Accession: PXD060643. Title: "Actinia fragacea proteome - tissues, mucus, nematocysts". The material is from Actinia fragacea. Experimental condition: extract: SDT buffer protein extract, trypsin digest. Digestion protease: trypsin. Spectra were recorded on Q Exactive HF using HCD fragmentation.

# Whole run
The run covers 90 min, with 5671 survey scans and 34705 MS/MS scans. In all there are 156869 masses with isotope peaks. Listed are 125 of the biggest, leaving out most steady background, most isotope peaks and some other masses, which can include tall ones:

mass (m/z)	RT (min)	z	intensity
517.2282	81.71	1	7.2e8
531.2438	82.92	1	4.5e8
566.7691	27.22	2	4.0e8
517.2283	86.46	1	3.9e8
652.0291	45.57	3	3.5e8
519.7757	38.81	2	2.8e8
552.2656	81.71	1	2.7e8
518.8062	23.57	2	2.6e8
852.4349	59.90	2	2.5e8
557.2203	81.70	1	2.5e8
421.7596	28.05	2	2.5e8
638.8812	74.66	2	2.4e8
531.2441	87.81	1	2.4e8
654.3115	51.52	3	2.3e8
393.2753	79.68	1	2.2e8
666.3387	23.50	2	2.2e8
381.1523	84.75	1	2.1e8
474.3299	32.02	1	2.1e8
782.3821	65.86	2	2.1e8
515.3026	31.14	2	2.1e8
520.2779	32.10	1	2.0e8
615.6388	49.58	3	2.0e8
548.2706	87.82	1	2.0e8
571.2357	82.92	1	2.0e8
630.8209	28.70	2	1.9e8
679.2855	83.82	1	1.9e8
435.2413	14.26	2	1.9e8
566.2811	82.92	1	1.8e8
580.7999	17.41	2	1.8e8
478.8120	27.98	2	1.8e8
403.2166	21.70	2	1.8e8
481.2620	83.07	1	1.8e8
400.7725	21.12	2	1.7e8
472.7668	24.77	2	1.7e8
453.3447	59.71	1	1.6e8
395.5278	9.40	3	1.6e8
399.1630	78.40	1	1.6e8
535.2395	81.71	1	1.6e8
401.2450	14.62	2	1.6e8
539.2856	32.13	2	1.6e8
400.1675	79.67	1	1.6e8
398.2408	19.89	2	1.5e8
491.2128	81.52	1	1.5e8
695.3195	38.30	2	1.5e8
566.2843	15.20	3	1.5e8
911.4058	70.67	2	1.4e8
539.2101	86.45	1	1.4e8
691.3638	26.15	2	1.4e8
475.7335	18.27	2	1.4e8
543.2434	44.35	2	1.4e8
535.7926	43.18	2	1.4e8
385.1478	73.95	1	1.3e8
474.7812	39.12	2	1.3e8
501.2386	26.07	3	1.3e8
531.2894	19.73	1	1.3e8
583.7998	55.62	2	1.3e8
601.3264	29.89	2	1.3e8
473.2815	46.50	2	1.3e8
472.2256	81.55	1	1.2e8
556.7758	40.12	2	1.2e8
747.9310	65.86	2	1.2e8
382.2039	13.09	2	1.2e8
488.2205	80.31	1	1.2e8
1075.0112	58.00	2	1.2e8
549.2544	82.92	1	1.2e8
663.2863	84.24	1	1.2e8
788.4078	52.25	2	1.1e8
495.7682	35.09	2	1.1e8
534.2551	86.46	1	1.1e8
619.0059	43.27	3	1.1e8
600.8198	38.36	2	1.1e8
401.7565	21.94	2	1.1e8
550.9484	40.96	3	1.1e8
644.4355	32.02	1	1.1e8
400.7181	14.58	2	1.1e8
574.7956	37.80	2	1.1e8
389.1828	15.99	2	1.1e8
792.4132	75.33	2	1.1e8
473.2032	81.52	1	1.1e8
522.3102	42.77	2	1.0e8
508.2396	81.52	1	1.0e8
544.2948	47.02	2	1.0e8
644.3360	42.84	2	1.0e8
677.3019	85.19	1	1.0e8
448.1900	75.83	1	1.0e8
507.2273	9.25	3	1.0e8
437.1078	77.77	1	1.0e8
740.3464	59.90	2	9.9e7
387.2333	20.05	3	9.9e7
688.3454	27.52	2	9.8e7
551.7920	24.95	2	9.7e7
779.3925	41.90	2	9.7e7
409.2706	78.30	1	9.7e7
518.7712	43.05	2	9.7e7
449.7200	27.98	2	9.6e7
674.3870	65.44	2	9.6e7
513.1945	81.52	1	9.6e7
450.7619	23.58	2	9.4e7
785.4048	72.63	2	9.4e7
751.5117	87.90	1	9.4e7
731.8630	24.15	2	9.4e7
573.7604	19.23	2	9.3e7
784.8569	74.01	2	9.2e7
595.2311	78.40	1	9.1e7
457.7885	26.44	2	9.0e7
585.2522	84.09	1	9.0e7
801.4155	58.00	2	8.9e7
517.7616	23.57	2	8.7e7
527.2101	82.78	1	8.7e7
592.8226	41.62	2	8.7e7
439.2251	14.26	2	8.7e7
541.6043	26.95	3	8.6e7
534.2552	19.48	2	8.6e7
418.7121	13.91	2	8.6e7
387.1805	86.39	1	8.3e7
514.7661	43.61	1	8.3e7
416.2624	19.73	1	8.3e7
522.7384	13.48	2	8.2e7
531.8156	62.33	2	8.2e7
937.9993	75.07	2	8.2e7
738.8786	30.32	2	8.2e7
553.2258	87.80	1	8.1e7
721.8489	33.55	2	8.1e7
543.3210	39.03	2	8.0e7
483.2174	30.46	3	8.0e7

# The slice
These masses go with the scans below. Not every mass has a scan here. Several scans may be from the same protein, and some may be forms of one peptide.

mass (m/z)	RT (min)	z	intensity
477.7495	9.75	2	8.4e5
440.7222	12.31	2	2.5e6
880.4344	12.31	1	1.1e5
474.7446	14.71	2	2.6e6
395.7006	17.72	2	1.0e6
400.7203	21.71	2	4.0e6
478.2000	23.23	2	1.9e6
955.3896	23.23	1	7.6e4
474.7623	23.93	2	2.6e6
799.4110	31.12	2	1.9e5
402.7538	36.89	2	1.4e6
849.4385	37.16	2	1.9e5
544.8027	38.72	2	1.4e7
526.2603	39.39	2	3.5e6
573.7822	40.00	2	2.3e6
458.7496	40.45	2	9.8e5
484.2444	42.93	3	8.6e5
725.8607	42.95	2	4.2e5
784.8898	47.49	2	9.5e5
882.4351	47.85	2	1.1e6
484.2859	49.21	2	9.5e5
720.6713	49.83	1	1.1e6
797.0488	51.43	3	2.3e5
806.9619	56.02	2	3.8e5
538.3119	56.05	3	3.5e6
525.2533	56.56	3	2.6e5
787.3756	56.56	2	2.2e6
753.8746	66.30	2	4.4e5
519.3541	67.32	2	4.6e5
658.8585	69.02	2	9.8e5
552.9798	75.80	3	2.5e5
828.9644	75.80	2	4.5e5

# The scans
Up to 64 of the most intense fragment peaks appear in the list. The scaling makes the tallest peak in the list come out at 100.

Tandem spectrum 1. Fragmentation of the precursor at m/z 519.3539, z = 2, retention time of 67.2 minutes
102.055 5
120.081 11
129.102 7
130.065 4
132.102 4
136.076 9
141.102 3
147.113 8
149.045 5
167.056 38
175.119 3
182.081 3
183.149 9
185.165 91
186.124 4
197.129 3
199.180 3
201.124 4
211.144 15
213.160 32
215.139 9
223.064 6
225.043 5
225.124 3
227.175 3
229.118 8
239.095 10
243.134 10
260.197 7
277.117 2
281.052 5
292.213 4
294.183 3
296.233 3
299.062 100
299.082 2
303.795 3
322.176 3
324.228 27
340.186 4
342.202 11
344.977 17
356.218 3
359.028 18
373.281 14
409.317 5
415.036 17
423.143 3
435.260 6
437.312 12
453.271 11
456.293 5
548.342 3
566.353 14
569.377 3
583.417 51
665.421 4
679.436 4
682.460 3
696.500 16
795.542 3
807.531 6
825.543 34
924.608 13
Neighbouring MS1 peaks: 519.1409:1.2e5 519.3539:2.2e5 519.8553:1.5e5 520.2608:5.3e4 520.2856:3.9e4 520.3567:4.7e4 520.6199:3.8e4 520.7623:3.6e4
Assigned peaks: 147.113 = y(1), 260.197 = y(2), 373.281 = y(3), 583.417 = y(5), 292.213 = y(5)^2+, 696.500 = y(6), 825.543 = y(7), 924.608 = y(8), 213.160 = b(2), 342.202 = b(3), 665.421 = b(6), 129.102 = y(1)-18, 807.531 = y(7)-18, 185.165 = a(2), 322.176 = internal EIP-18, 324.228 = internal IPL, 340.186 = internal EIP, 437.312 = internal IPLL, 453.271 = internal EIPL, 102.055 = immonium E
Candidate sequences:
  IVEIPLLIK: very high, 99%

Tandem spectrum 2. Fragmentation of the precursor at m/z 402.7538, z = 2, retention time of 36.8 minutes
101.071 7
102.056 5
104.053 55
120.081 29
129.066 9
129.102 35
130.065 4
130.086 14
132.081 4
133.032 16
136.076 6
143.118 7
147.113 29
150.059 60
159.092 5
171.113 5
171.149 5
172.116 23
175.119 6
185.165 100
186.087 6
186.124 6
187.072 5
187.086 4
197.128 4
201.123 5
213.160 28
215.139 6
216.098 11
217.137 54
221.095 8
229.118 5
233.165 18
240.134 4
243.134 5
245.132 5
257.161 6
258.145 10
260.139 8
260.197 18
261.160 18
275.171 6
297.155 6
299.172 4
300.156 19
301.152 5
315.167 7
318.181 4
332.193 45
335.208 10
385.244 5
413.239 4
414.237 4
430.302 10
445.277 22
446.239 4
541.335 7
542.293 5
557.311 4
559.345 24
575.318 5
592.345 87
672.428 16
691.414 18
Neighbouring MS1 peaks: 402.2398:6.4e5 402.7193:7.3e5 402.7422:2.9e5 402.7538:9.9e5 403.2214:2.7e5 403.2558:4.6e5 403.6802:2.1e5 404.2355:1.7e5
Assigned peaks: 147.113 = y(1), 275.171 = y(2), 332.193 = y(3), 445.277 = y(4), 592.345 = y(5), 691.414 = y(6), 213.160 = b(2), 129.102 = y(1)-18, 130.086 = y(1)-17, 257.161 = y(2)-18, 258.145 = y(2)-17, 315.167 = y(3)-17, 575.318 = y(5)-17, 185.165 = a(2), 143.118 = internal LG-28, 171.113 = internal LG, 186.087 = internal GQ, 233.165 = internal FL-28, 261.160 = internal FL, 299.172 = internal LGQ, 318.181 = internal FLG, 446.239 = internal FLGQ, 101.071 = immonium Q, 120.081 = immonium F
Candidate sequences:
  LVFLGQK: very high, 99%

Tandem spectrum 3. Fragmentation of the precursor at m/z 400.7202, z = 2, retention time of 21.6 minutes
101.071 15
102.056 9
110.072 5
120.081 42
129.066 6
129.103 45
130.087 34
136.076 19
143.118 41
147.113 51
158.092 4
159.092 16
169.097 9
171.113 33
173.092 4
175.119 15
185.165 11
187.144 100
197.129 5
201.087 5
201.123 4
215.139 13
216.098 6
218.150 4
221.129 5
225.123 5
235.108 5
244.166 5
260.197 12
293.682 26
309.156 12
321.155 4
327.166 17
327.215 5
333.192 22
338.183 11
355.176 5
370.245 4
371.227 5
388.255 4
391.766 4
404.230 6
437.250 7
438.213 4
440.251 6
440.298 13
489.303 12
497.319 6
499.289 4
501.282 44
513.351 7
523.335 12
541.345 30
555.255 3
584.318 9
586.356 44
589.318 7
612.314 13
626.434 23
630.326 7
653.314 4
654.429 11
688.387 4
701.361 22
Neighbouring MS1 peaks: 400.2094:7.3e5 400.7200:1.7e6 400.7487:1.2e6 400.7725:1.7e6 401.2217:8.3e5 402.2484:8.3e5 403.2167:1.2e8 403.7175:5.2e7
Assigned peaks: 147.113 = y(1), 333.192 = y(2), 404.230 = y(3), 501.282 = y(4), 630.326 = y(5), 701.361 = y(6), 171.113 = b(2), 129.103 = y(1)-18, 130.087 = y(1)-17, 612.314 = y(5)-18, 143.118 = a(2), 355.176 = internal PAW, 102.056 = immonium E, 159.092 = immonium W
Candidate sequences:
  VAEPAWK: very high, 99%

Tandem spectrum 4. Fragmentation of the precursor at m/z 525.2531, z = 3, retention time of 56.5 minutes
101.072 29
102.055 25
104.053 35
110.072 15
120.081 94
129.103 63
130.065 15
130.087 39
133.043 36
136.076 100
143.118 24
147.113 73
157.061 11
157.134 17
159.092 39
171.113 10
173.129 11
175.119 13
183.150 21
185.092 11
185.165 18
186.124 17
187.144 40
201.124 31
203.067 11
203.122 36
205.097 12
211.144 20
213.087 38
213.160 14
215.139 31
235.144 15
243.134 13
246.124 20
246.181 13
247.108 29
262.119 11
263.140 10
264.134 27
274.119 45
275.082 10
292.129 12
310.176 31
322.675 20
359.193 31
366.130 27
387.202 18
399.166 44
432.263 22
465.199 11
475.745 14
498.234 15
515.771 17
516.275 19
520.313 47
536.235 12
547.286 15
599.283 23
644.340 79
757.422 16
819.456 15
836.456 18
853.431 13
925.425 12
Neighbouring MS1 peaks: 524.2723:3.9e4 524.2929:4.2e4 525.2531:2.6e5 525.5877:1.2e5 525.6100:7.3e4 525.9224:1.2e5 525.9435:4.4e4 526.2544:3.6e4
Assigned peaks: 147.113 = y(1), 310.176 = y(2), 520.313 = y(4), 925.425 = y(7), 203.067 = b(2), 366.130 = b(3), 465.199 = b(4), 536.235 = b(5), 129.103 = y(1)-18, 130.087 = y(1)-17, 104.053 = immonium M, 133.043 = immonium C(cam), 136.076 = immonium Y
Candidate sequences:
  SDYVALC[+57.0215]NMPIYK: very high, 99%

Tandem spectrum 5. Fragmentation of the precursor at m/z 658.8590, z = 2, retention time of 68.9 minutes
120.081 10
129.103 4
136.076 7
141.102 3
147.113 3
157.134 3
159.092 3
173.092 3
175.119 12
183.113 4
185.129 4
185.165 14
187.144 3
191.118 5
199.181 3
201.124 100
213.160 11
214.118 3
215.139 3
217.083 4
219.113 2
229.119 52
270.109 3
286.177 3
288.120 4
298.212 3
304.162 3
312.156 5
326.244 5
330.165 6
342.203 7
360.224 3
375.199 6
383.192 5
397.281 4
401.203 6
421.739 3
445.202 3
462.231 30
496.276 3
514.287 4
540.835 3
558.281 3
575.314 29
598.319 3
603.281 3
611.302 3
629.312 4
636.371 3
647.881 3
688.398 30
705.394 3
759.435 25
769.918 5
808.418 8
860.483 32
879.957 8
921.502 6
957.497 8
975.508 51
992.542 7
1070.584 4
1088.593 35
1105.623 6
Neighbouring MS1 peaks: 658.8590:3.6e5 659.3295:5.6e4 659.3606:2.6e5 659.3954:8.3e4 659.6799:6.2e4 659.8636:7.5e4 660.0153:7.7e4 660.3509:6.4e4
Assigned peaks: 175.119 = y(1), 304.162 = y(2), 375.199 = y(3), 462.231 = y(4), 575.314 = y(5), 688.398 = y(6), 759.435 = y(7), 860.483 = y(8), 975.508 = y(9), 1088.593 = y(10), 229.119 = b(2), 342.203 = b(3), 558.281 = b(5), 629.312 = b(6), 445.202 = y(4)-17, 421.739 = y(8)-18^2+, 957.497 = y(9)-18, 1070.584 = y(10)-18, 611.302 = b(6)-18, 201.124 = a(2), 157.134 = internal AL-28, 173.092 = internal TA, 185.129 = internal AL, 217.083 = internal DT, 270.109 = internal DTA-18, 286.177 = internal TAL, 288.120 = internal DTA, 298.212 = internal ALL, 312.156 = internal LDT-18, 330.165 = internal LDT, 401.203 = internal LDTA
Candidate sequences:
  DILDTALLSAER: very high, 99%

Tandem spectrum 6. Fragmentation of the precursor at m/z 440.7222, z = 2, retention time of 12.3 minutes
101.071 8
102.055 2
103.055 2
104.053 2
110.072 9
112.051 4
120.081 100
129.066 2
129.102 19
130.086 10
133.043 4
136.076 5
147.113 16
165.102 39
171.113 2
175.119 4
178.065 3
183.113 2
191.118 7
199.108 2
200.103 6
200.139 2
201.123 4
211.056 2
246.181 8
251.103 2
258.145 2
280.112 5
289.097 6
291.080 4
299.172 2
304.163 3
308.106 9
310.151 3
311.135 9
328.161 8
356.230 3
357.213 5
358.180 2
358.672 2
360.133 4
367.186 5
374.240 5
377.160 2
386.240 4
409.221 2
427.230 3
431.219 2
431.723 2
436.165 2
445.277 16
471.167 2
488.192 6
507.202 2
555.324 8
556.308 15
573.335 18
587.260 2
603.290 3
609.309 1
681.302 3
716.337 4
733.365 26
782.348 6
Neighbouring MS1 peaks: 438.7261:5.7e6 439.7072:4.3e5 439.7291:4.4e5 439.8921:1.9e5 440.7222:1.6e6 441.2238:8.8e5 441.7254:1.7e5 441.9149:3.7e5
Assigned peaks: 147.113 = y(1), 246.181 = y(2), 374.240 = y(3), 445.277 = y(4), 573.335 = y(5), 733.365 = y(6), 367.186 = y(6)^2+, 308.106 = b(2), 436.165 = b(3), 507.202 = b(4), 129.102 = y(1)-18, 130.086 = y(1)-17, 356.230 = y(3)-18, 357.213 = y(3)-17, 556.308 = y(5)-17, 716.337 = y(6)-17, 358.672 = y(6)-17^2+, 280.112 = a(2), 200.103 = internal QA, 289.097 = internal C[+57.0215]Q, 299.172 = internal AQV, 328.161 = internal QAQ, 360.133 = internal C[+57.0215]QA, 427.230 = internal QAQV, 488.192 = internal C[+57.0215]QAQ, 101.071 = immonium Q, 120.081 = immonium F, 133.043 = immonium C(cam)
Candidate sequences:
  FC[+57.0215]QAQVK: very high, 99%

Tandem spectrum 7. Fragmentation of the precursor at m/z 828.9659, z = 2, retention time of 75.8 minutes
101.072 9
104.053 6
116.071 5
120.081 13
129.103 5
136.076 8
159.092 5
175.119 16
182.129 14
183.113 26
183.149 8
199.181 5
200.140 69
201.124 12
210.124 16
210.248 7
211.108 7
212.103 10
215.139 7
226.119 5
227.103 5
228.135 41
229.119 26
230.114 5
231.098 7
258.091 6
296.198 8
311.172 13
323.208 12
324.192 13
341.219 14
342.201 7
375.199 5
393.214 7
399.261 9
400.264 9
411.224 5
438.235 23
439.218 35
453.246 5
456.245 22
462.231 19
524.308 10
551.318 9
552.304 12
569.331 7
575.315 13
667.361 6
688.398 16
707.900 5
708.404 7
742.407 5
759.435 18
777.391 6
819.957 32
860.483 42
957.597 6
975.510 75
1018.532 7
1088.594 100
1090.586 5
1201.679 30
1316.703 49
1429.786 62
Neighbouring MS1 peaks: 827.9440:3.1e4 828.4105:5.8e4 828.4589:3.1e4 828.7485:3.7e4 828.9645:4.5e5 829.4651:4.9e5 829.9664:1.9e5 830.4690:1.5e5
Compared with scan 5, the neutral mass is about 340.21 Da heavier. Recurring here: that scan's y(3), y(4), y(5), y(6), y(7), y(8), y(9) and y(10). Moved by the same mass: that scan's b(2) to 569.331 (b(5) here).
Assigned peaks: 175.119 = y(1), 375.199 = y(3), 462.231 = y(4), 575.315 = y(5), 688.398 = y(6), 759.435 = y(7), 860.483 = y(8), 975.510 = y(9), 1088.594 = y(10), 1201.679 = y(11), 1316.703 = y(12), 1429.786 = y(13), 228.135 = b(2), 341.219 = b(3), 456.245 = b(4), 569.331 = b(5), 742.407 = y(7)-17, 210.124 = b(2)-18, 211.108 = b(2)-17, 323.208 = b(3)-18, 324.192 = b(3)-17, 438.235 = b(4)-18, 439.218 = b(4)-17, 551.318 = b(5)-18, 552.304 = b(5)-17, 101.072 = a(1), 200.140 = a(2), 819.957 = parent-18^2+, 183.113 = internal LS-18, 201.124 = internal LS, 229.119 = internal LD, 342.201 = internal LDI, 399.261 = internal TALL
Candidate sequences:
  QVLDILDTALLSAER: very high, 99%

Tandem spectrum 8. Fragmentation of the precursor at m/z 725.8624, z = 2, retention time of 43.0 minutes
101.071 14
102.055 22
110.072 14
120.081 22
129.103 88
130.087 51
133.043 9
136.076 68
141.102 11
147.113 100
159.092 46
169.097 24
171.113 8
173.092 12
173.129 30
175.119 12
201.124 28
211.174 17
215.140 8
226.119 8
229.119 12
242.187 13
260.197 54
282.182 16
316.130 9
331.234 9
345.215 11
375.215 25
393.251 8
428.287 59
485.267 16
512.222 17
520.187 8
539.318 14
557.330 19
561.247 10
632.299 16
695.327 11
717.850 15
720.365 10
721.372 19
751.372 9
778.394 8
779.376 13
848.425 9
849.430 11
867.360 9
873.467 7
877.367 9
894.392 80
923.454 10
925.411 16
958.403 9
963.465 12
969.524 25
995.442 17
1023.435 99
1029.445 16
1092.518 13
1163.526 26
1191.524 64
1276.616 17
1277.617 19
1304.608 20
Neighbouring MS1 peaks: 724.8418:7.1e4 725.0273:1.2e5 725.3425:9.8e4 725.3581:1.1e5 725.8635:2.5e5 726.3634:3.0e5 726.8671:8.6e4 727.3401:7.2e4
Assigned peaks: 147.113 = y(1), 260.197 = y(2), 331.234 = y(3), 428.287 = y(4), 557.330 = y(5), 375.215 = b(3), 632.299 = b(5), 894.392 = b(7), 1023.435 = b(8), 512.222 = b(8)^2+, 1191.524 = b(10), 1304.608 = b(11), 129.103 = y(1)-18, 130.087 = y(1)-17, 242.187 = y(2)-18, 539.318 = y(5)-18, 877.367 = b(7)-17, 995.442 = a(8), 1163.526 = a(10), 1276.616 = a(11), 141.102 = internal PA-28, 169.097 = internal PA, 282.182 = internal PAL, 520.187 = internal PC[+57.0215]FD, 102.055 = immonium E, 120.081 = immonium F, 133.043 = immonium C(cam), 1277.617 = a(11) isotope
Candidate sequences:
  RAFPC[+57.0215]FDEPALK: very high, 99%

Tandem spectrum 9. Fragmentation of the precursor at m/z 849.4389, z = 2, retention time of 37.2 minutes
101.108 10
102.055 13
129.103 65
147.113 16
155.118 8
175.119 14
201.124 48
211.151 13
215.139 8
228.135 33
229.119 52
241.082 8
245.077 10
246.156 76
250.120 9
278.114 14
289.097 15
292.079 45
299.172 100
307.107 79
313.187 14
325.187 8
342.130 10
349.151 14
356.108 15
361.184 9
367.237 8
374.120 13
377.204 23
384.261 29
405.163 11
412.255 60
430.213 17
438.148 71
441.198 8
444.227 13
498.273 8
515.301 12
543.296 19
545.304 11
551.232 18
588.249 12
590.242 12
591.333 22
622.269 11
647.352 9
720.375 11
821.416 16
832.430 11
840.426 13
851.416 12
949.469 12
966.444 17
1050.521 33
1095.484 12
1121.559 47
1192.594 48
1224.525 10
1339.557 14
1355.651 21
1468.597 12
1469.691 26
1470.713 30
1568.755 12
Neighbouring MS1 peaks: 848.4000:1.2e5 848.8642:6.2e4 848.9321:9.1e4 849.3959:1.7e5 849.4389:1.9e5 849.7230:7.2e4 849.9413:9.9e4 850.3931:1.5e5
Assigned peaks: 175.119 = y(1), 246.156 = y(2), 361.184 = y(3), 545.304 = y(5), 821.416 = y(7), 949.469 = y(8), 1050.521 = y(9), 1121.559 = y(10), 1192.594 = y(11), 1355.651 = y(12), 1469.691 = y(13), 1568.755 = y(14), 647.352 = b(6), 325.187 = b(3)-17, 101.108 = a(1), 840.426 = parent-17^2+, 349.151 = internal NYA, 102.055 = immonium E
Candidate sequences:
  KVNYAATQFEAIDAR as its M+1 isotope: very high, 99%

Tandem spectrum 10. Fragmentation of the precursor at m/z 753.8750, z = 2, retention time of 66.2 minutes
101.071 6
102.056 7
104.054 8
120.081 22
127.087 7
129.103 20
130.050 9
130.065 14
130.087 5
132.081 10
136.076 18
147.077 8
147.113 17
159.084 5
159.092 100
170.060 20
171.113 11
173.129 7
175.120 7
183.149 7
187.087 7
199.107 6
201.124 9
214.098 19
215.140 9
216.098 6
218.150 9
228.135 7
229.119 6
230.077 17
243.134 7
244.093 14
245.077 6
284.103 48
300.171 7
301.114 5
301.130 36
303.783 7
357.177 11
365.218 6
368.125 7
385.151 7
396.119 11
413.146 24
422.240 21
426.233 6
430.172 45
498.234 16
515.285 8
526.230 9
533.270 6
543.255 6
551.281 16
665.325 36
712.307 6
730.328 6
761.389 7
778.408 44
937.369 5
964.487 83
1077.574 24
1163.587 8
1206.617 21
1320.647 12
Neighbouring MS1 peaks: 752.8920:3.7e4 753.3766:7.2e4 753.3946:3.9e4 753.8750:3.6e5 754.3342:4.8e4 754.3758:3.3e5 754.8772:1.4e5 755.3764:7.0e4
Assigned peaks: 147.113 = y(1), 218.150 = y(2), 365.218 = y(3), 422.240 = y(4), 551.281 = y(5), 665.325 = y(6), 778.408 = y(7), 964.487 = y(8), 1077.574 = y(9), 1206.617 = y(10), 1320.647 = y(11), 301.130 = b(2), 430.172 = b(3), 543.255 = b(4), 129.103 = y(1)-18, 130.087 = y(1)-17, 201.124 = y(2)-17, 533.270 = y(5)-18, 761.389 = y(7)-17, 284.103 = b(2)-17, 413.146 = b(3)-17, 526.230 = b(4)-17, 712.307 = b(5)-17, 215.140 = internal EI-28, 216.098 = internal NE-28, 228.135 = internal LN, 243.134 = internal EI, 244.093 = internal NE, 300.171 = internal IW, 301.114 = internal NEG, 357.177 = internal NEI, 102.056 = immonium E, 120.081 = immonium F, 159.092 = immonium W
Candidate sequences:
  WNEIWLNEGFAK: very high, 99%

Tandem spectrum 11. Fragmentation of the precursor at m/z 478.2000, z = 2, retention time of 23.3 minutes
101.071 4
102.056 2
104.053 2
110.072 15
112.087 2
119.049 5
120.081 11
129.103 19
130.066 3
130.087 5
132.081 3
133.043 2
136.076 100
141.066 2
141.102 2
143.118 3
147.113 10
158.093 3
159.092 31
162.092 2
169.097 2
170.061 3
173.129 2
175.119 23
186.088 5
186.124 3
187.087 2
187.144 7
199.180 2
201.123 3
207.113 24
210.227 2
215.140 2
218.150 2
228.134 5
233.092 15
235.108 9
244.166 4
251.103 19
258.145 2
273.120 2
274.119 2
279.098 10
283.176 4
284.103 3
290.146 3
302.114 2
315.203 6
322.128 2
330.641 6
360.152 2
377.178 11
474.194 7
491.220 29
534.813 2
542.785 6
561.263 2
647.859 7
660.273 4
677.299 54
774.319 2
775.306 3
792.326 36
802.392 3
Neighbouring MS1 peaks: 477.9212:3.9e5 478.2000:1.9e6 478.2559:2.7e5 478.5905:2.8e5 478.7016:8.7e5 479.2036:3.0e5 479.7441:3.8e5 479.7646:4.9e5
Assigned peaks: 175.119 = y(1), 290.146 = y(2), 377.178 = y(3), 491.220 = y(4), 677.299 = y(5), 792.326 = y(6), 279.098 = b(2), 158.093 = y(1)-17, 273.120 = y(2)-17, 360.152 = y(3)-17, 474.194 = y(4)-17, 660.273 = y(5)-17, 330.641 = y(5)-17^2+, 774.319 = y(6)-18, 775.306 = y(6)-17, 251.103 = a(2), 274.119 = internal DW-28, 302.114 = internal DW, 112.087 = immonium R-17, 136.076 = immonium Y, 159.092 = immonium W
Candidate sequences:
  YDWNSDR: very high, 99%

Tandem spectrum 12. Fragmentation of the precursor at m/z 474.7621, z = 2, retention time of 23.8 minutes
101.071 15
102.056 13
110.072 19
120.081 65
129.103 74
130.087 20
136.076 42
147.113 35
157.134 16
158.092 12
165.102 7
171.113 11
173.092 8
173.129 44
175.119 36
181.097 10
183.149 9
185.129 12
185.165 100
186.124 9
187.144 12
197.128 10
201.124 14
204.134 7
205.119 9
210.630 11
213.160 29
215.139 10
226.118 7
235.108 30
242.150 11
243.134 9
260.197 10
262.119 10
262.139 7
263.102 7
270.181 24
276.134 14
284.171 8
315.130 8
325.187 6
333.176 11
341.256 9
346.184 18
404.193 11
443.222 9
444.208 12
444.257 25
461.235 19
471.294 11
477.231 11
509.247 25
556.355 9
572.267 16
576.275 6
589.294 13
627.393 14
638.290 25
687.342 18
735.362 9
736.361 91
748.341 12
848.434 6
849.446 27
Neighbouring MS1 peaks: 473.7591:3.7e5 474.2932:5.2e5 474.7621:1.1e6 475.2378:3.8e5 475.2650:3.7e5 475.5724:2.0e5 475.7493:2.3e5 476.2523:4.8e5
Assigned peaks: 147.113 = y(1), 262.139 = y(2), 333.176 = y(3), 461.235 = y(4), 589.294 = y(5), 736.361 = y(6), 849.446 = y(7), 213.160 = b(2), 129.103 = y(1)-18, 130.087 = y(1)-17, 443.222 = y(4)-18, 444.208 = y(4)-17, 572.267 = y(5)-17, 185.165 = a(2), 315.130 = internal QAD, 404.193 = internal FQQ, 101.071 = immonium Q, 120.081 = immonium F
Candidate sequences:
  VLFQQADK: very high, 99%

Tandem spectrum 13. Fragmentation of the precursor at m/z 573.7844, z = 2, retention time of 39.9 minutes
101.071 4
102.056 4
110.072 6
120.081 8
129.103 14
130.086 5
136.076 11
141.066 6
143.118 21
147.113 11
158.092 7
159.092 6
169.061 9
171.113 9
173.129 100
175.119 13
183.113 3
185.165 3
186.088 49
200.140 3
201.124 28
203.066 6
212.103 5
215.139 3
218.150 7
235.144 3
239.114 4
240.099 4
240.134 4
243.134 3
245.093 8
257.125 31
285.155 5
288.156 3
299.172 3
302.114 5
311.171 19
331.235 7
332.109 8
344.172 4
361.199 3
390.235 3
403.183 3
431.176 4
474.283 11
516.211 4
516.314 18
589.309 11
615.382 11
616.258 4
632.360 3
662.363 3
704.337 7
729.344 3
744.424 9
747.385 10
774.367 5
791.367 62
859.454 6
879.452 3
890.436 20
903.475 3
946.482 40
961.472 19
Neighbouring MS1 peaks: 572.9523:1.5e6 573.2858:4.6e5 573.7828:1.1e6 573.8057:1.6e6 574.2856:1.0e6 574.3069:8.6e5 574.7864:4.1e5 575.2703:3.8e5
Assigned peaks: 175.119 = y(1), 361.199 = y(2), 474.283 = y(3), 589.309 = y(4), 704.337 = y(5), 791.367 = y(6), 890.436 = y(7), 961.472 = y(8), 186.088 = b(2), 257.125 = b(3), 344.172 = y(2)-17, 169.061 = b(2)-17, 239.114 = b(3)-18, 240.099 = b(3)-17, 158.092 = a(2), 285.155 = internal NAV, 431.176 = internal SDDL, 159.092 = immonium W
Candidate sequences:
  ANAVSDDLWR: very high, 99%

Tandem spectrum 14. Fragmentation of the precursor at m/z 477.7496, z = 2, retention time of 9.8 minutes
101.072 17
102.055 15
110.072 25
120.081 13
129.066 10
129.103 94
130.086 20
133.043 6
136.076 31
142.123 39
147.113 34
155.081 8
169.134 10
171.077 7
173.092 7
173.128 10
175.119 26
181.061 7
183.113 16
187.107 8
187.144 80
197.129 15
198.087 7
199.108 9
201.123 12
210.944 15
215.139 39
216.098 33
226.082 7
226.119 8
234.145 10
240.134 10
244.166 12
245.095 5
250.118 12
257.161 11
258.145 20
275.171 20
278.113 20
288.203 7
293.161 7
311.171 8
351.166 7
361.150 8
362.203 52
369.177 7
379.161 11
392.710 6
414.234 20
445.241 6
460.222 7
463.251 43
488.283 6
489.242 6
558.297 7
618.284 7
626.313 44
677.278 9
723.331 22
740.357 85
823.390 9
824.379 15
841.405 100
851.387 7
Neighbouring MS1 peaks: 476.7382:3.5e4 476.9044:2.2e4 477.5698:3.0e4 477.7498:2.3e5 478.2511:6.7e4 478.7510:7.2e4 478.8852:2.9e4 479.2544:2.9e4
Assigned peaks: 147.113 = y(1), 275.171 = y(2), 362.203 = y(3), 463.251 = y(4), 626.313 = y(5), 740.357 = y(6), 841.405 = y(7), 215.139 = b(2), 129.103 = y(1)-18, 130.086 = y(1)-17, 257.161 = y(2)-18, 258.145 = y(2)-17, 445.241 = y(4)-18, 723.331 = y(6)-17, 823.390 = y(7)-18, 824.379 = y(7)-17, 197.129 = b(2)-18, 311.171 = b(3)-18, 187.144 = a(2), 198.087 = internal TN-18, 216.098 = internal TN, 250.118 = internal NY-28, 278.113 = internal NY, 361.150 = internal TNY-18, 379.161 = internal TNY, 101.072 = immonium Q, 136.076 = immonium Y
Candidate sequences:
  ITNYTSQK: very high, 99%

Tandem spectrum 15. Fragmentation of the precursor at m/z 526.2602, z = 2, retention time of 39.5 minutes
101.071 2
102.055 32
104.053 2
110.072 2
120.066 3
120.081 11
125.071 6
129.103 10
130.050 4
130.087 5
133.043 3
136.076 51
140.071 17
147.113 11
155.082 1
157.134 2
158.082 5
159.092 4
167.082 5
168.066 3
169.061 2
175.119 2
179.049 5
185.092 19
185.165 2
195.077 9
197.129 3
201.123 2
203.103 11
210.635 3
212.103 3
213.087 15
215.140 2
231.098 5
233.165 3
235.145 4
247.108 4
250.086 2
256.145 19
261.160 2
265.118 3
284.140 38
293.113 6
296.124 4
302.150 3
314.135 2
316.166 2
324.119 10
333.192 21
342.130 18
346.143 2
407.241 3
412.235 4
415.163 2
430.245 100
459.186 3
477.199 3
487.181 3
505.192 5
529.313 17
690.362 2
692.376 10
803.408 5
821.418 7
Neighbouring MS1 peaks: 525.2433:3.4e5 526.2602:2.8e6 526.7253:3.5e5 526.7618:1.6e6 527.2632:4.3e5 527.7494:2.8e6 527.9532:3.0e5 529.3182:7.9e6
Assigned peaks: 147.113 = y(1), 333.192 = y(2), 430.245 = y(3), 529.313 = y(4), 692.376 = y(5), 821.418 = y(6), 231.098 = b(2), 129.103 = y(1)-18, 130.087 = y(1)-17, 316.166 = y(2)-17, 412.235 = y(3)-18, 803.408 = y(6)-18, 213.087 = b(2)-18, 342.130 = b(3)-18, 505.192 = b(4)-18, 102.055 = a(1), 203.103 = a(2), 197.129 = internal VP, 256.145 = internal PW-28, 265.118 = internal EY-28, 284.140 = internal PW, 293.113 = internal EY, 136.076 = immonium Y, 159.092 = immonium W
Candidate sequences:
  ETEYVPWK: very high, 99%

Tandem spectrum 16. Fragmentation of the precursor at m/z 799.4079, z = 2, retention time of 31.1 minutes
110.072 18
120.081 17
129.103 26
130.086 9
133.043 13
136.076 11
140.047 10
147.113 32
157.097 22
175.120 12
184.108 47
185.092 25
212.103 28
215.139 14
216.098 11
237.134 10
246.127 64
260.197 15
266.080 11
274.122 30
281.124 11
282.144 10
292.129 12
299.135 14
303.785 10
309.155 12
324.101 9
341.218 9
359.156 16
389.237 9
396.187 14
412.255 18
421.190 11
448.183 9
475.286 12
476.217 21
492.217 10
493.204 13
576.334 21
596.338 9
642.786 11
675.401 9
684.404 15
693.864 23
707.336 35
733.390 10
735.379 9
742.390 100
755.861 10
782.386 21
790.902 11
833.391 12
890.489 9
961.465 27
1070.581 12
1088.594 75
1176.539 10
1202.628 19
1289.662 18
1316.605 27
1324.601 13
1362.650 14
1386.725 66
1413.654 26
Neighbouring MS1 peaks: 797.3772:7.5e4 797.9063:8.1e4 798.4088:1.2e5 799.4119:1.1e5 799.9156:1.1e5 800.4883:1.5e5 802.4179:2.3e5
Assigned peaks: 147.113 = y(1), 260.197 = y(2), 475.286 = y(4), 576.334 = y(5), 675.401 = y(6), 890.489 = y(8), 1088.594 = y(10), 1202.628 = y(11), 1289.662 = y(12), 1386.725 = y(13), 693.864 = y(13)^2+, 742.390 = y(14)^2+, 212.103 = b(2), 309.155 = b(3), 396.187 = b(4), 129.103 = y(1)-18, 130.086 = y(1)-17, 1070.581 = y(10)-18, 733.390 = y(14)-18^2+, 292.129 = b(3)-17, 492.217 = b(5)-18, 493.204 = b(5)-17, 184.108 = a(2), 790.902 = parent-17^2+, 157.097 = internal PS-28, 185.092 = internal PS, 215.139 = internal TL, 216.098 = internal TN, 281.124 = internal PSN-18, 282.144 = internal PPS, 299.135 = internal PSN
Candidate sequences:
  NPPSNPTNTVTNTLK: high, 90%

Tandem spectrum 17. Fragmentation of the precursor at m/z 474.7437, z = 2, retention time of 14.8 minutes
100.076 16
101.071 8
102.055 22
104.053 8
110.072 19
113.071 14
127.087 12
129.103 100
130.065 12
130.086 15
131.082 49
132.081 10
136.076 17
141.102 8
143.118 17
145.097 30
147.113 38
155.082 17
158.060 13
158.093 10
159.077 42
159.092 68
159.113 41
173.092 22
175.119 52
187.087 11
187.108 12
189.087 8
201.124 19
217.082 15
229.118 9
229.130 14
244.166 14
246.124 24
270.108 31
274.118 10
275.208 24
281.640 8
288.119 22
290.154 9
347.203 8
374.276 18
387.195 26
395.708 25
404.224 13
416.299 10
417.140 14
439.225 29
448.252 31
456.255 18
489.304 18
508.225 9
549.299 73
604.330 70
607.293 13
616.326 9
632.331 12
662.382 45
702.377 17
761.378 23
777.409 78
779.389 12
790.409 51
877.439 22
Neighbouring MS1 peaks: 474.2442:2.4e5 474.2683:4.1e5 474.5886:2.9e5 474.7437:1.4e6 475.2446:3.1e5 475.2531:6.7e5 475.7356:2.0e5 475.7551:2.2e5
Assigned peaks: 147.113 = y(1), 275.208 = y(2), 374.276 = y(3), 489.304 = y(4), 604.330 = y(5), 790.409 = y(6), 395.708 = y(6)^2+, 877.439 = y(7), 439.225 = y(7)^2+, 159.077 = b(2), 129.103 = y(1)-18, 130.086 = y(1)-17, 387.195 = y(6)-17^2+, 131.082 = a(2), 417.140 = internal WDD, 159.092 = immonium W
Candidate sequences:
  ASWDDVKK: very high, 99%

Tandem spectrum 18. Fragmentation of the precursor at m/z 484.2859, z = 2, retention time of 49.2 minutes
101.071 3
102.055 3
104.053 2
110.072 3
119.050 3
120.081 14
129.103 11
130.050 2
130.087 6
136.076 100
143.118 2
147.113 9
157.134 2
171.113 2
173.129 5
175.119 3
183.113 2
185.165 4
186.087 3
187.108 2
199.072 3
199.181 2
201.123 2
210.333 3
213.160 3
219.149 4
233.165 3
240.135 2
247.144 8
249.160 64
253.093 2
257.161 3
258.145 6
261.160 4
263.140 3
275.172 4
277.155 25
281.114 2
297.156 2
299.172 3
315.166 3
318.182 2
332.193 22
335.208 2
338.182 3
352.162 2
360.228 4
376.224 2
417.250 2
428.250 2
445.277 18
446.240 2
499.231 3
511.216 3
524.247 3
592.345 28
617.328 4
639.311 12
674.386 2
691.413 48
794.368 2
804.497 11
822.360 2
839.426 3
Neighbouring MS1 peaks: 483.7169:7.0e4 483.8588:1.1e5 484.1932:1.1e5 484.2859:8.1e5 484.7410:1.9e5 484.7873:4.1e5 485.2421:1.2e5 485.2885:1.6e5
Against scan 2, the neutral mass is about 163.06 Da heavier. The peaks in common include that scan's y(1), y(2), y(3), y(4), y(5) and y(6). Moved by the same mass: scan 2's b(2) to 376.224 (b(3) here).
Assigned peaks: 147.113 = y(1), 275.172 = y(2), 332.193 = y(3), 445.277 = y(4), 592.345 = y(5), 691.413 = y(6), 804.497 = y(7), 277.155 = b(2), 376.224 = b(3), 129.103 = y(1)-18, 130.087 = y(1)-17, 257.161 = y(2)-18, 258.145 = y(2)-17, 315.166 = y(3)-17, 428.250 = y(4)-17, 674.386 = y(6)-17, 249.160 = a(2), 143.118 = internal LG-28, 171.113 = internal LG, 185.165 = internal LV-28, 186.087 = internal GQ, 213.160 = internal LV, 219.149 = internal VF-28, 233.165 = internal FL-28, 247.144 = internal VF, 261.160 = internal FL, 299.172 = internal LGQ, 318.182 = internal FLG, 360.228 = internal LVF, 417.250 = internal VFLG, 446.240 = internal FLGQ, 101.071 = immonium Q, 120.081 = immonium F, 136.076 = immonium Y
Candidate sequences:
  YLVFLGQK: very high, 99%

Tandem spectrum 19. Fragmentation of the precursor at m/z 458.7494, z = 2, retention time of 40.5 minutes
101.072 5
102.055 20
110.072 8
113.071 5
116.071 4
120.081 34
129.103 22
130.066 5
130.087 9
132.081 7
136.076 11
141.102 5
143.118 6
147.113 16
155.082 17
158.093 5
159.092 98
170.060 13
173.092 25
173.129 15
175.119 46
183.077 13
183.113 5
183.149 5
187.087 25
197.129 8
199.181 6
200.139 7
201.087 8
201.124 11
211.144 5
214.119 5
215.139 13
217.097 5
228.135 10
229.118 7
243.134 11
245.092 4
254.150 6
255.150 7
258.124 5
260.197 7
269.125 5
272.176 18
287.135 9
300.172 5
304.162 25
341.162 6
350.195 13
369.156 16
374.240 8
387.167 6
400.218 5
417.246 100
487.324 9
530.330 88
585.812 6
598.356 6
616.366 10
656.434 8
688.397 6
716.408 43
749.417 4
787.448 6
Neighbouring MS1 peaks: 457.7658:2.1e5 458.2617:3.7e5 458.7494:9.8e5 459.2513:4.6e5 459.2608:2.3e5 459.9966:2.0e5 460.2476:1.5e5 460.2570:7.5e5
Assigned peaks: 175.119 = y(1), 304.162 = y(2), 417.246 = y(3), 530.330 = y(4), 716.408 = y(5), 787.448 = y(6), 201.087 = b(2), 387.167 = b(3), 158.093 = y(1)-17, 287.135 = y(2)-17, 400.218 = y(3)-17, 350.195 = y(5)-17^2+, 183.077 = b(2)-18, 369.156 = b(3)-18, 102.055 = a(1), 173.092 = a(2), 215.139 = internal IE-28, 243.134 = internal IE, 258.124 = internal AW, 272.176 = internal WI-28, 300.172 = internal WI, 159.092 = immonium W
Candidate sequences:
  EAWIIER: very high, 99%

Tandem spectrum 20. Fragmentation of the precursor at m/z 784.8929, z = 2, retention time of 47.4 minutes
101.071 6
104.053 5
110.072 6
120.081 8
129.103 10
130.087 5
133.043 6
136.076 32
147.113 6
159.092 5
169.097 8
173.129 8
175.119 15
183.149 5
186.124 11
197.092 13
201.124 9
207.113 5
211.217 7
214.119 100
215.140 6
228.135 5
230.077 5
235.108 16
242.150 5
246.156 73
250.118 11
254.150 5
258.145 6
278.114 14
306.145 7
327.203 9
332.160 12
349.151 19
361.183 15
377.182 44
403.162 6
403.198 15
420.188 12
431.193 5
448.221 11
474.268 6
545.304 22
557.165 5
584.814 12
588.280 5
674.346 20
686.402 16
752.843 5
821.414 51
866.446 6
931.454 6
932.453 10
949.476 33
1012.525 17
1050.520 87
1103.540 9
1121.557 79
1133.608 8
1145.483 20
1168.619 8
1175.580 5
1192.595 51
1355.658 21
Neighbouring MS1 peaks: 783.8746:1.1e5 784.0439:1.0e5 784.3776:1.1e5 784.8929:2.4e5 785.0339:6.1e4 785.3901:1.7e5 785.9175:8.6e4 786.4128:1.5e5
Assigned peaks: 175.119 = y(1), 246.156 = y(2), 361.183 = y(3), 474.268 = y(4), 545.304 = y(5), 674.346 = y(6), 821.414 = y(7), 949.476 = y(8), 1050.520 = y(9), 1121.557 = y(10), 1192.595 = y(11), 1355.658 = y(12), 214.119 = b(2), 377.182 = b(3), 448.221 = b(4), 931.454 = y(8)-18, 932.453 = y(8)-17, 1103.540 = y(10)-18, 1175.580 = y(11)-17, 197.092 = b(2)-17, 431.193 = b(4)-17, 186.124 = a(2), 207.113 = internal YA-28, 235.108 = internal YA, 250.118 = internal NY-28, 278.114 = internal NY, 306.145 = internal YAA, 349.151 = internal NYA, 420.188 = internal NYAA, 101.071 = immonium Q, 120.081 = immonium F, 136.076 = immonium Y
Candidate sequences:
  VNYAATQFEAIDAR: very high, 99%

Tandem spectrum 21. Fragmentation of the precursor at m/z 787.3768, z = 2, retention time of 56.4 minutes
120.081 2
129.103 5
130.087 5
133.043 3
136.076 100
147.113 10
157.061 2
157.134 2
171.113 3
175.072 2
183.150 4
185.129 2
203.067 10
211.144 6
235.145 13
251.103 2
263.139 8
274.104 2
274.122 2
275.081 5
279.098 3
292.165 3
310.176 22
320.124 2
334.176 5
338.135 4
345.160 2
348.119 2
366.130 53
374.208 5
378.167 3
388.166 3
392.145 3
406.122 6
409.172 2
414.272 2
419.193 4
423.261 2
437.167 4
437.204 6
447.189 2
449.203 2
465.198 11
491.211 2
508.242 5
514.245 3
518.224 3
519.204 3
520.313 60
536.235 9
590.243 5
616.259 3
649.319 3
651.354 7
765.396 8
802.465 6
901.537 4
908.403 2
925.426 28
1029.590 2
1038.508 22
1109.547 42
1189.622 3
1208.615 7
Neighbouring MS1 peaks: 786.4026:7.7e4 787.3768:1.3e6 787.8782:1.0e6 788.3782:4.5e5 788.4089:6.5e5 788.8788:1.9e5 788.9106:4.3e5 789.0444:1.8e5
Same neutral mass as scan 4, in a different charge state and at about the same time. Shared peaks include that scan's b(2), b(3), b(4), b(5), y(1), y(2), y(4) and y(7).
Assigned peaks: 147.113 = y(1), 310.176 = y(2), 423.261 = y(3), 520.313 = y(4), 651.354 = y(5), 765.396 = y(6), 925.426 = y(7), 1038.508 = y(8), 1109.547 = y(9), 1208.615 = y(10), 203.067 = b(2), 366.130 = b(3), 465.198 = b(4), 536.235 = b(5), 649.319 = b(6), 129.103 = y(1)-18, 130.087 = y(1)-17, 292.165 = y(2)-18, 908.403 = y(7)-17, 348.119 = b(3)-18, 447.189 = b(4)-18, 518.224 = b(5)-18, 175.072 = a(2), 338.135 = a(3), 437.204 = a(4), 508.242 = a(5), 157.134 = internal AL-28, 171.113 = internal VA, 183.150 = internal PI-28, 185.129 = internal AL, 211.144 = internal PI, 235.145 = internal YV-28, 251.103 = internal DY-28, 263.139 = internal YV, 274.122 = internal LC[+57.0215], 275.081 = internal C[+57.0215]N, 279.098 = internal DY, 334.176 = internal YVA, 345.160 = internal ALC[+57.0215], 374.208 = internal PIY, 378.167 = internal DYV, 388.166 = internal LC[+57.0215]N, 406.122 = internal C[+57.0215]NM, 449.203 = internal DYVA, 519.204 = internal LC[+57.0215]NM, 133.043 = immonium C(cam), 136.076 = immonium Y
Candidate sequences:
  SDYVALC[+57.0215]NMPIYK: very high, 99%

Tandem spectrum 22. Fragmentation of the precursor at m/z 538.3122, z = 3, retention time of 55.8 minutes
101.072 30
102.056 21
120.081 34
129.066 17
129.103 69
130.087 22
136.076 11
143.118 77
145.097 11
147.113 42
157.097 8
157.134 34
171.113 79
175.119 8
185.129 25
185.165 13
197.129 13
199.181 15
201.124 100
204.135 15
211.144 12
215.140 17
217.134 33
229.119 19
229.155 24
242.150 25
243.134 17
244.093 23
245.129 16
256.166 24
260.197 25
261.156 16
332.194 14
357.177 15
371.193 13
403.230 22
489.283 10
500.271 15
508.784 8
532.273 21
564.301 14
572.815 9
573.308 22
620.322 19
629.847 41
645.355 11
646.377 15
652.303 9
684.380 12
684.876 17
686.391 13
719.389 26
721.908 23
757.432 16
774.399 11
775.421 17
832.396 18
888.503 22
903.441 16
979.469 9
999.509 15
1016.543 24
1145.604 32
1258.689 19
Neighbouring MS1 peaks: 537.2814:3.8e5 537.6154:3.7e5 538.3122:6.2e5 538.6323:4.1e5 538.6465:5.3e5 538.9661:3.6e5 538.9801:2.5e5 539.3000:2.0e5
Assigned peaks: 147.113 = y(1), 260.197 = y(2), 646.377 = y(5), 775.421 = y(6), 888.503 = y(7), 508.784 = y(8)^2+, 1145.604 = y(9), 573.308 = y(9)^2+, 1258.689 = y(10), 629.847 = y(10)^2+, 686.391 = y(11)^2+, 721.908 = y(12)^2+, 757.432 = y(13)^2+, 171.113 = b(2), 242.150 = b(3), 129.103 = y(1)-18, 130.087 = y(1)-17, 500.271 = y(4)-18, 564.301 = y(9)-18^2+, 143.118 = a(2), 256.166 = internal AAI, 371.193 = internal IEQ, 101.072 = immonium Q, 102.056 = immonium E
Candidate sequences:
  VAAIIEQLEKEEIK: very high, 99%
Probably mixed in: DLQLKIEELEAAGGK/3 at m/z 538.63, with 204.135 = y(2), 229.119 = b(2), 261.156 = y(3), 332.194 = y(4), 357.177 = b(3), 403.230 = y(5), 532.273 = y(6), 645.355 = y(7), 774.399 = y(8), 903.441 = y(9)

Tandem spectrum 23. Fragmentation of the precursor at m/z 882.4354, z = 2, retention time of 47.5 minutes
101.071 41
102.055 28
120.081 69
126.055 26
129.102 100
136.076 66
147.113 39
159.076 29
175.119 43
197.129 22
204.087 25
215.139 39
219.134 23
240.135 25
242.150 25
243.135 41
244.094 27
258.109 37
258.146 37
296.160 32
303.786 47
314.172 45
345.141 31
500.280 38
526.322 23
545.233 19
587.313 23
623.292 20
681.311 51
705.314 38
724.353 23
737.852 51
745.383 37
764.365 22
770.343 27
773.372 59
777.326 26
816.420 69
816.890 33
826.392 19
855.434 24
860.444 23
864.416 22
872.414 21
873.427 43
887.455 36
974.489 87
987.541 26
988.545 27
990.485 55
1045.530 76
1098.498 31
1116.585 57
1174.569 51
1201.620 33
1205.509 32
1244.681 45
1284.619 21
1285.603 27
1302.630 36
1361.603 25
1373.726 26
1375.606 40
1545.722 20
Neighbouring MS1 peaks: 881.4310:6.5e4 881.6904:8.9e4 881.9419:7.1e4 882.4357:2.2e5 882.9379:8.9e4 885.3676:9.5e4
Assigned peaks: 175.119 = y(1), 500.280 = y(4), 587.313 = y(5), 745.383 = y(7), 816.420 = y(8), 887.455 = y(9), 974.489 = y(10), 1045.530 = y(11), 1174.569 = y(12), 1302.630 = y(13), 243.135 = b(2), 314.172 = b(3), 1284.619 = y(13)-18, 1285.603 = y(13)-17, 296.160 = b(3)-18, 102.055 = a(1), 215.139 = a(2), 873.427 = parent-17^2+, 101.071 = immonium Q, 120.081 = immonium F
Candidate sequences:
  EIAFQEASAATGSPIDR as its M+1 isotope: high, 90%

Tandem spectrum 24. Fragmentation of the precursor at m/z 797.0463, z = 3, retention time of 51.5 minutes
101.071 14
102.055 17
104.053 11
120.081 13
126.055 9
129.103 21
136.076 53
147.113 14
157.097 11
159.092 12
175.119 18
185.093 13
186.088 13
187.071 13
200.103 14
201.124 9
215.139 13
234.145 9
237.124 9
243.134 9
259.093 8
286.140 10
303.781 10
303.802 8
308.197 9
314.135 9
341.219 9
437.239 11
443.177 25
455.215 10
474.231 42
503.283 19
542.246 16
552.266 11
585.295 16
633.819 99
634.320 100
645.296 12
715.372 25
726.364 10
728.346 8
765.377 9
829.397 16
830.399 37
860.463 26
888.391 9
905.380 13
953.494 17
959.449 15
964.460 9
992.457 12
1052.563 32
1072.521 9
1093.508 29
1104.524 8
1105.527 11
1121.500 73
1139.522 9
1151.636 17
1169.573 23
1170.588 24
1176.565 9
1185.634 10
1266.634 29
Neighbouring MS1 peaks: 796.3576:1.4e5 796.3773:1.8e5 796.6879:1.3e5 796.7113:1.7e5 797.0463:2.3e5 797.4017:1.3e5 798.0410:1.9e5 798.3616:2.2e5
Assigned peaks: none made
Candidate sequences: no reliable match

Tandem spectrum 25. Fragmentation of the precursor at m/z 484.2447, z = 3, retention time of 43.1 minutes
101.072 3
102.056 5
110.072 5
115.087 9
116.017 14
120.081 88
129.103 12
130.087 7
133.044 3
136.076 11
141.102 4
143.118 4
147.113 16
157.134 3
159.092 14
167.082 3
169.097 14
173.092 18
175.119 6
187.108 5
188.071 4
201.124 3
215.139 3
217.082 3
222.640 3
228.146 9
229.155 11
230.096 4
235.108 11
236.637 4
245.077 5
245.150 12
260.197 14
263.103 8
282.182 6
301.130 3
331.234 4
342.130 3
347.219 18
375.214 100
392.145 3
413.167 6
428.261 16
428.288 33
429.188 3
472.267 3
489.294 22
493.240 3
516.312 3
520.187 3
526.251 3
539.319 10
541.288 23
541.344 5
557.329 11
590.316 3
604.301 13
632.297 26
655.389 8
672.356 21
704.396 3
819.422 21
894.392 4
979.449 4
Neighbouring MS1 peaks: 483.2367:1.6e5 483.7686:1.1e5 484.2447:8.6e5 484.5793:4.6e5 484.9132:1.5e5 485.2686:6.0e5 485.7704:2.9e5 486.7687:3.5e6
Same neutral mass as scan 8, in a different charge state and at about the same time. The peaks in common include that scan's b(3), b(5), b(7), y(1), y(2), y(3), y(4) and y(5).
Assigned peaks: 147.113 = y(1), 260.197 = y(2), 331.234 = y(3), 428.288 = y(4), 557.329 = y(5), 672.356 = y(6), 819.422 = y(7), 979.449 = y(8), 228.146 = b(2), 375.214 = b(3), 472.267 = b(4), 236.637 = b(4)^2+, 632.297 = b(5), 894.392 = b(7), 129.103 = y(1)-18, 130.087 = y(1)-17, 539.319 = y(5)-18, 347.219 = a(3), 604.301 = a(5), 141.102 = internal PA-28, 169.097 = internal PA, 217.082 = internal DE-28, 235.108 = internal FD-28, 245.077 = internal DE, 263.103 = internal FD, 282.182 = internal PAL, 342.130 = internal DEP, 392.145 = internal FDE, 413.167 = internal DEPA, 520.187 = internal PC[+57.0215]FD, 102.056 = immonium E, 120.081 = immonium F, 133.044 = immonium C(cam)
Candidate sequences:
  RAFPC[+57.0215]FDEPALK: very high, 99%

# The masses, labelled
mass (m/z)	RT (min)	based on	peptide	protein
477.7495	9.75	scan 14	ITNYTSQK	Uncharacterized protein LOC116293368 (A0A6P8HNP7)
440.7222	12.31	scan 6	FC[+57.0215]QAQVK	Aminopeptidase (A0A6P8IQB2)
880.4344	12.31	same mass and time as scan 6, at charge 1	FC[+57.0215]QAQVK	Aminopeptidase (A0A6P8IQB2)
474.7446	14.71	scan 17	ASWDDVKK	Uncharacterized protein LOC116293368 (A0A6P8HNP7)
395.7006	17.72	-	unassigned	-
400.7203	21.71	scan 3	VAEPAWK	Aminopeptidase (A0A6P8IQB2)
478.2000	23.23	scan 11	YDWNSDR	Uncharacterized protein LOC116293368 (A0A6P8HNP7)
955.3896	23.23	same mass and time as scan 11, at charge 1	YDWNSDR	Uncharacterized protein LOC116293368 (A0A6P8HNP7)
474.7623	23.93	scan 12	VLFQQADK	Aminopeptidase (A0A6P8IQB2)
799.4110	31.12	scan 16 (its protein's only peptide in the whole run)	NPPSNPTNTVTNTLK	Uncharacterized protein LOC116292841 (A0A6P8HM35) (rests on one peptide)
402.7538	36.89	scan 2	LVFLGQK	Aminopeptidase (A0A6P8IQB2)
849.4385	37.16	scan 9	KVNYAATQFEAIDAR as its M+1 isotope	Aminopeptidase (A0A6P8IQB2)
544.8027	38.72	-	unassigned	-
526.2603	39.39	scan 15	ETEYVPWK	Aminopeptidase (A0A6P8IQB2)
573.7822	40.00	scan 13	ANAVSDDLWR	Aminopeptidase (A0A6P8IQB2)
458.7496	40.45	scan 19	EAWIIER	Aminopeptidase (A0A6P8IQB2)
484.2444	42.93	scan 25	RAFPC[+57.0215]FDEPALK	Aminopeptidase (A0A6P8IQB2)
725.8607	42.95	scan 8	RAFPC[+57.0215]FDEPALK	Aminopeptidase (A0A6P8IQB2)
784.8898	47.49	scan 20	VNYAATQFEAIDAR	Aminopeptidase (A0A6P8IQB2)
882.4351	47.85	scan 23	EIAFQEASAATGSPIDR as its M+1 isotope	Uncharacterized protein LOC116293369 (A0A6P8HJT9)
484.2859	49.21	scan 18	YLVFLGQK	Aminopeptidase (A0A6P8IQB2)
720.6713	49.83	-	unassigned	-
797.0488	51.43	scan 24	unassigned	-
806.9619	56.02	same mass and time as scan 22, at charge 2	VAAIIEQLEKEEIK	Uncharacterized protein LOC116293368 (A0A6P8HNP7)
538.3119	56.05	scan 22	VAAIIEQLEKEEIK	Uncharacterized protein LOC116293368 (A0A6P8HNP7)
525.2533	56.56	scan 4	SDYVALC[+57.0215]NMPIYK	Aminopeptidase (A0A6P8IQB2)
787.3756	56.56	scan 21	SDYVALC[+57.0215]NMPIYK	Aminopeptidase (A0A6P8IQB2)
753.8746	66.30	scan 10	WNEIWLNEGFAK	Aminopeptidase (A0A6P8IQB2)
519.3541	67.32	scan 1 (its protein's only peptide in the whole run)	IVEIPLLIK	Dynamin-related protein DNM1-like (A0A6P8I472) (rests on one peptide)
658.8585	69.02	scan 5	DILDTALLSAER	Uncharacterized protein LOC116293368 (A0A6P8HNP7)
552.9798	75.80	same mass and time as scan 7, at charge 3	QVLDILDTALLSAER	Uncharacterized protein LOC116293368 (A0A6P8HNP7)
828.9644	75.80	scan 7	QVLDILDTALLSAER	Uncharacterized protein LOC116293368 (A0A6P8HNP7)

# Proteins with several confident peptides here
- Scans 2, 3, 4, 6, 8, 9, 10, 12, 13, 15, 18, 19, 20, 21 and 25: 13 peptides of Aminopeptidase (LOC116303662, A0A6P8IQB2, Actinia tenebrosa). These scans cover residues 223-249, 260-272, 418-429, 438-444, 519-528, 700-715, 733-740, 766-772 and 843-849 of its 978 residues.
- Scans 5, 7, 11, 14, 17 and 22: 6 peptides of Uncharacterized protein LOC116293368 (LOC116293368, A0A6P8HNP7, Actinia tenebrosa). These scans cover residues 317-324, 334-348, 389-409 and 416-423 of its 443 residues.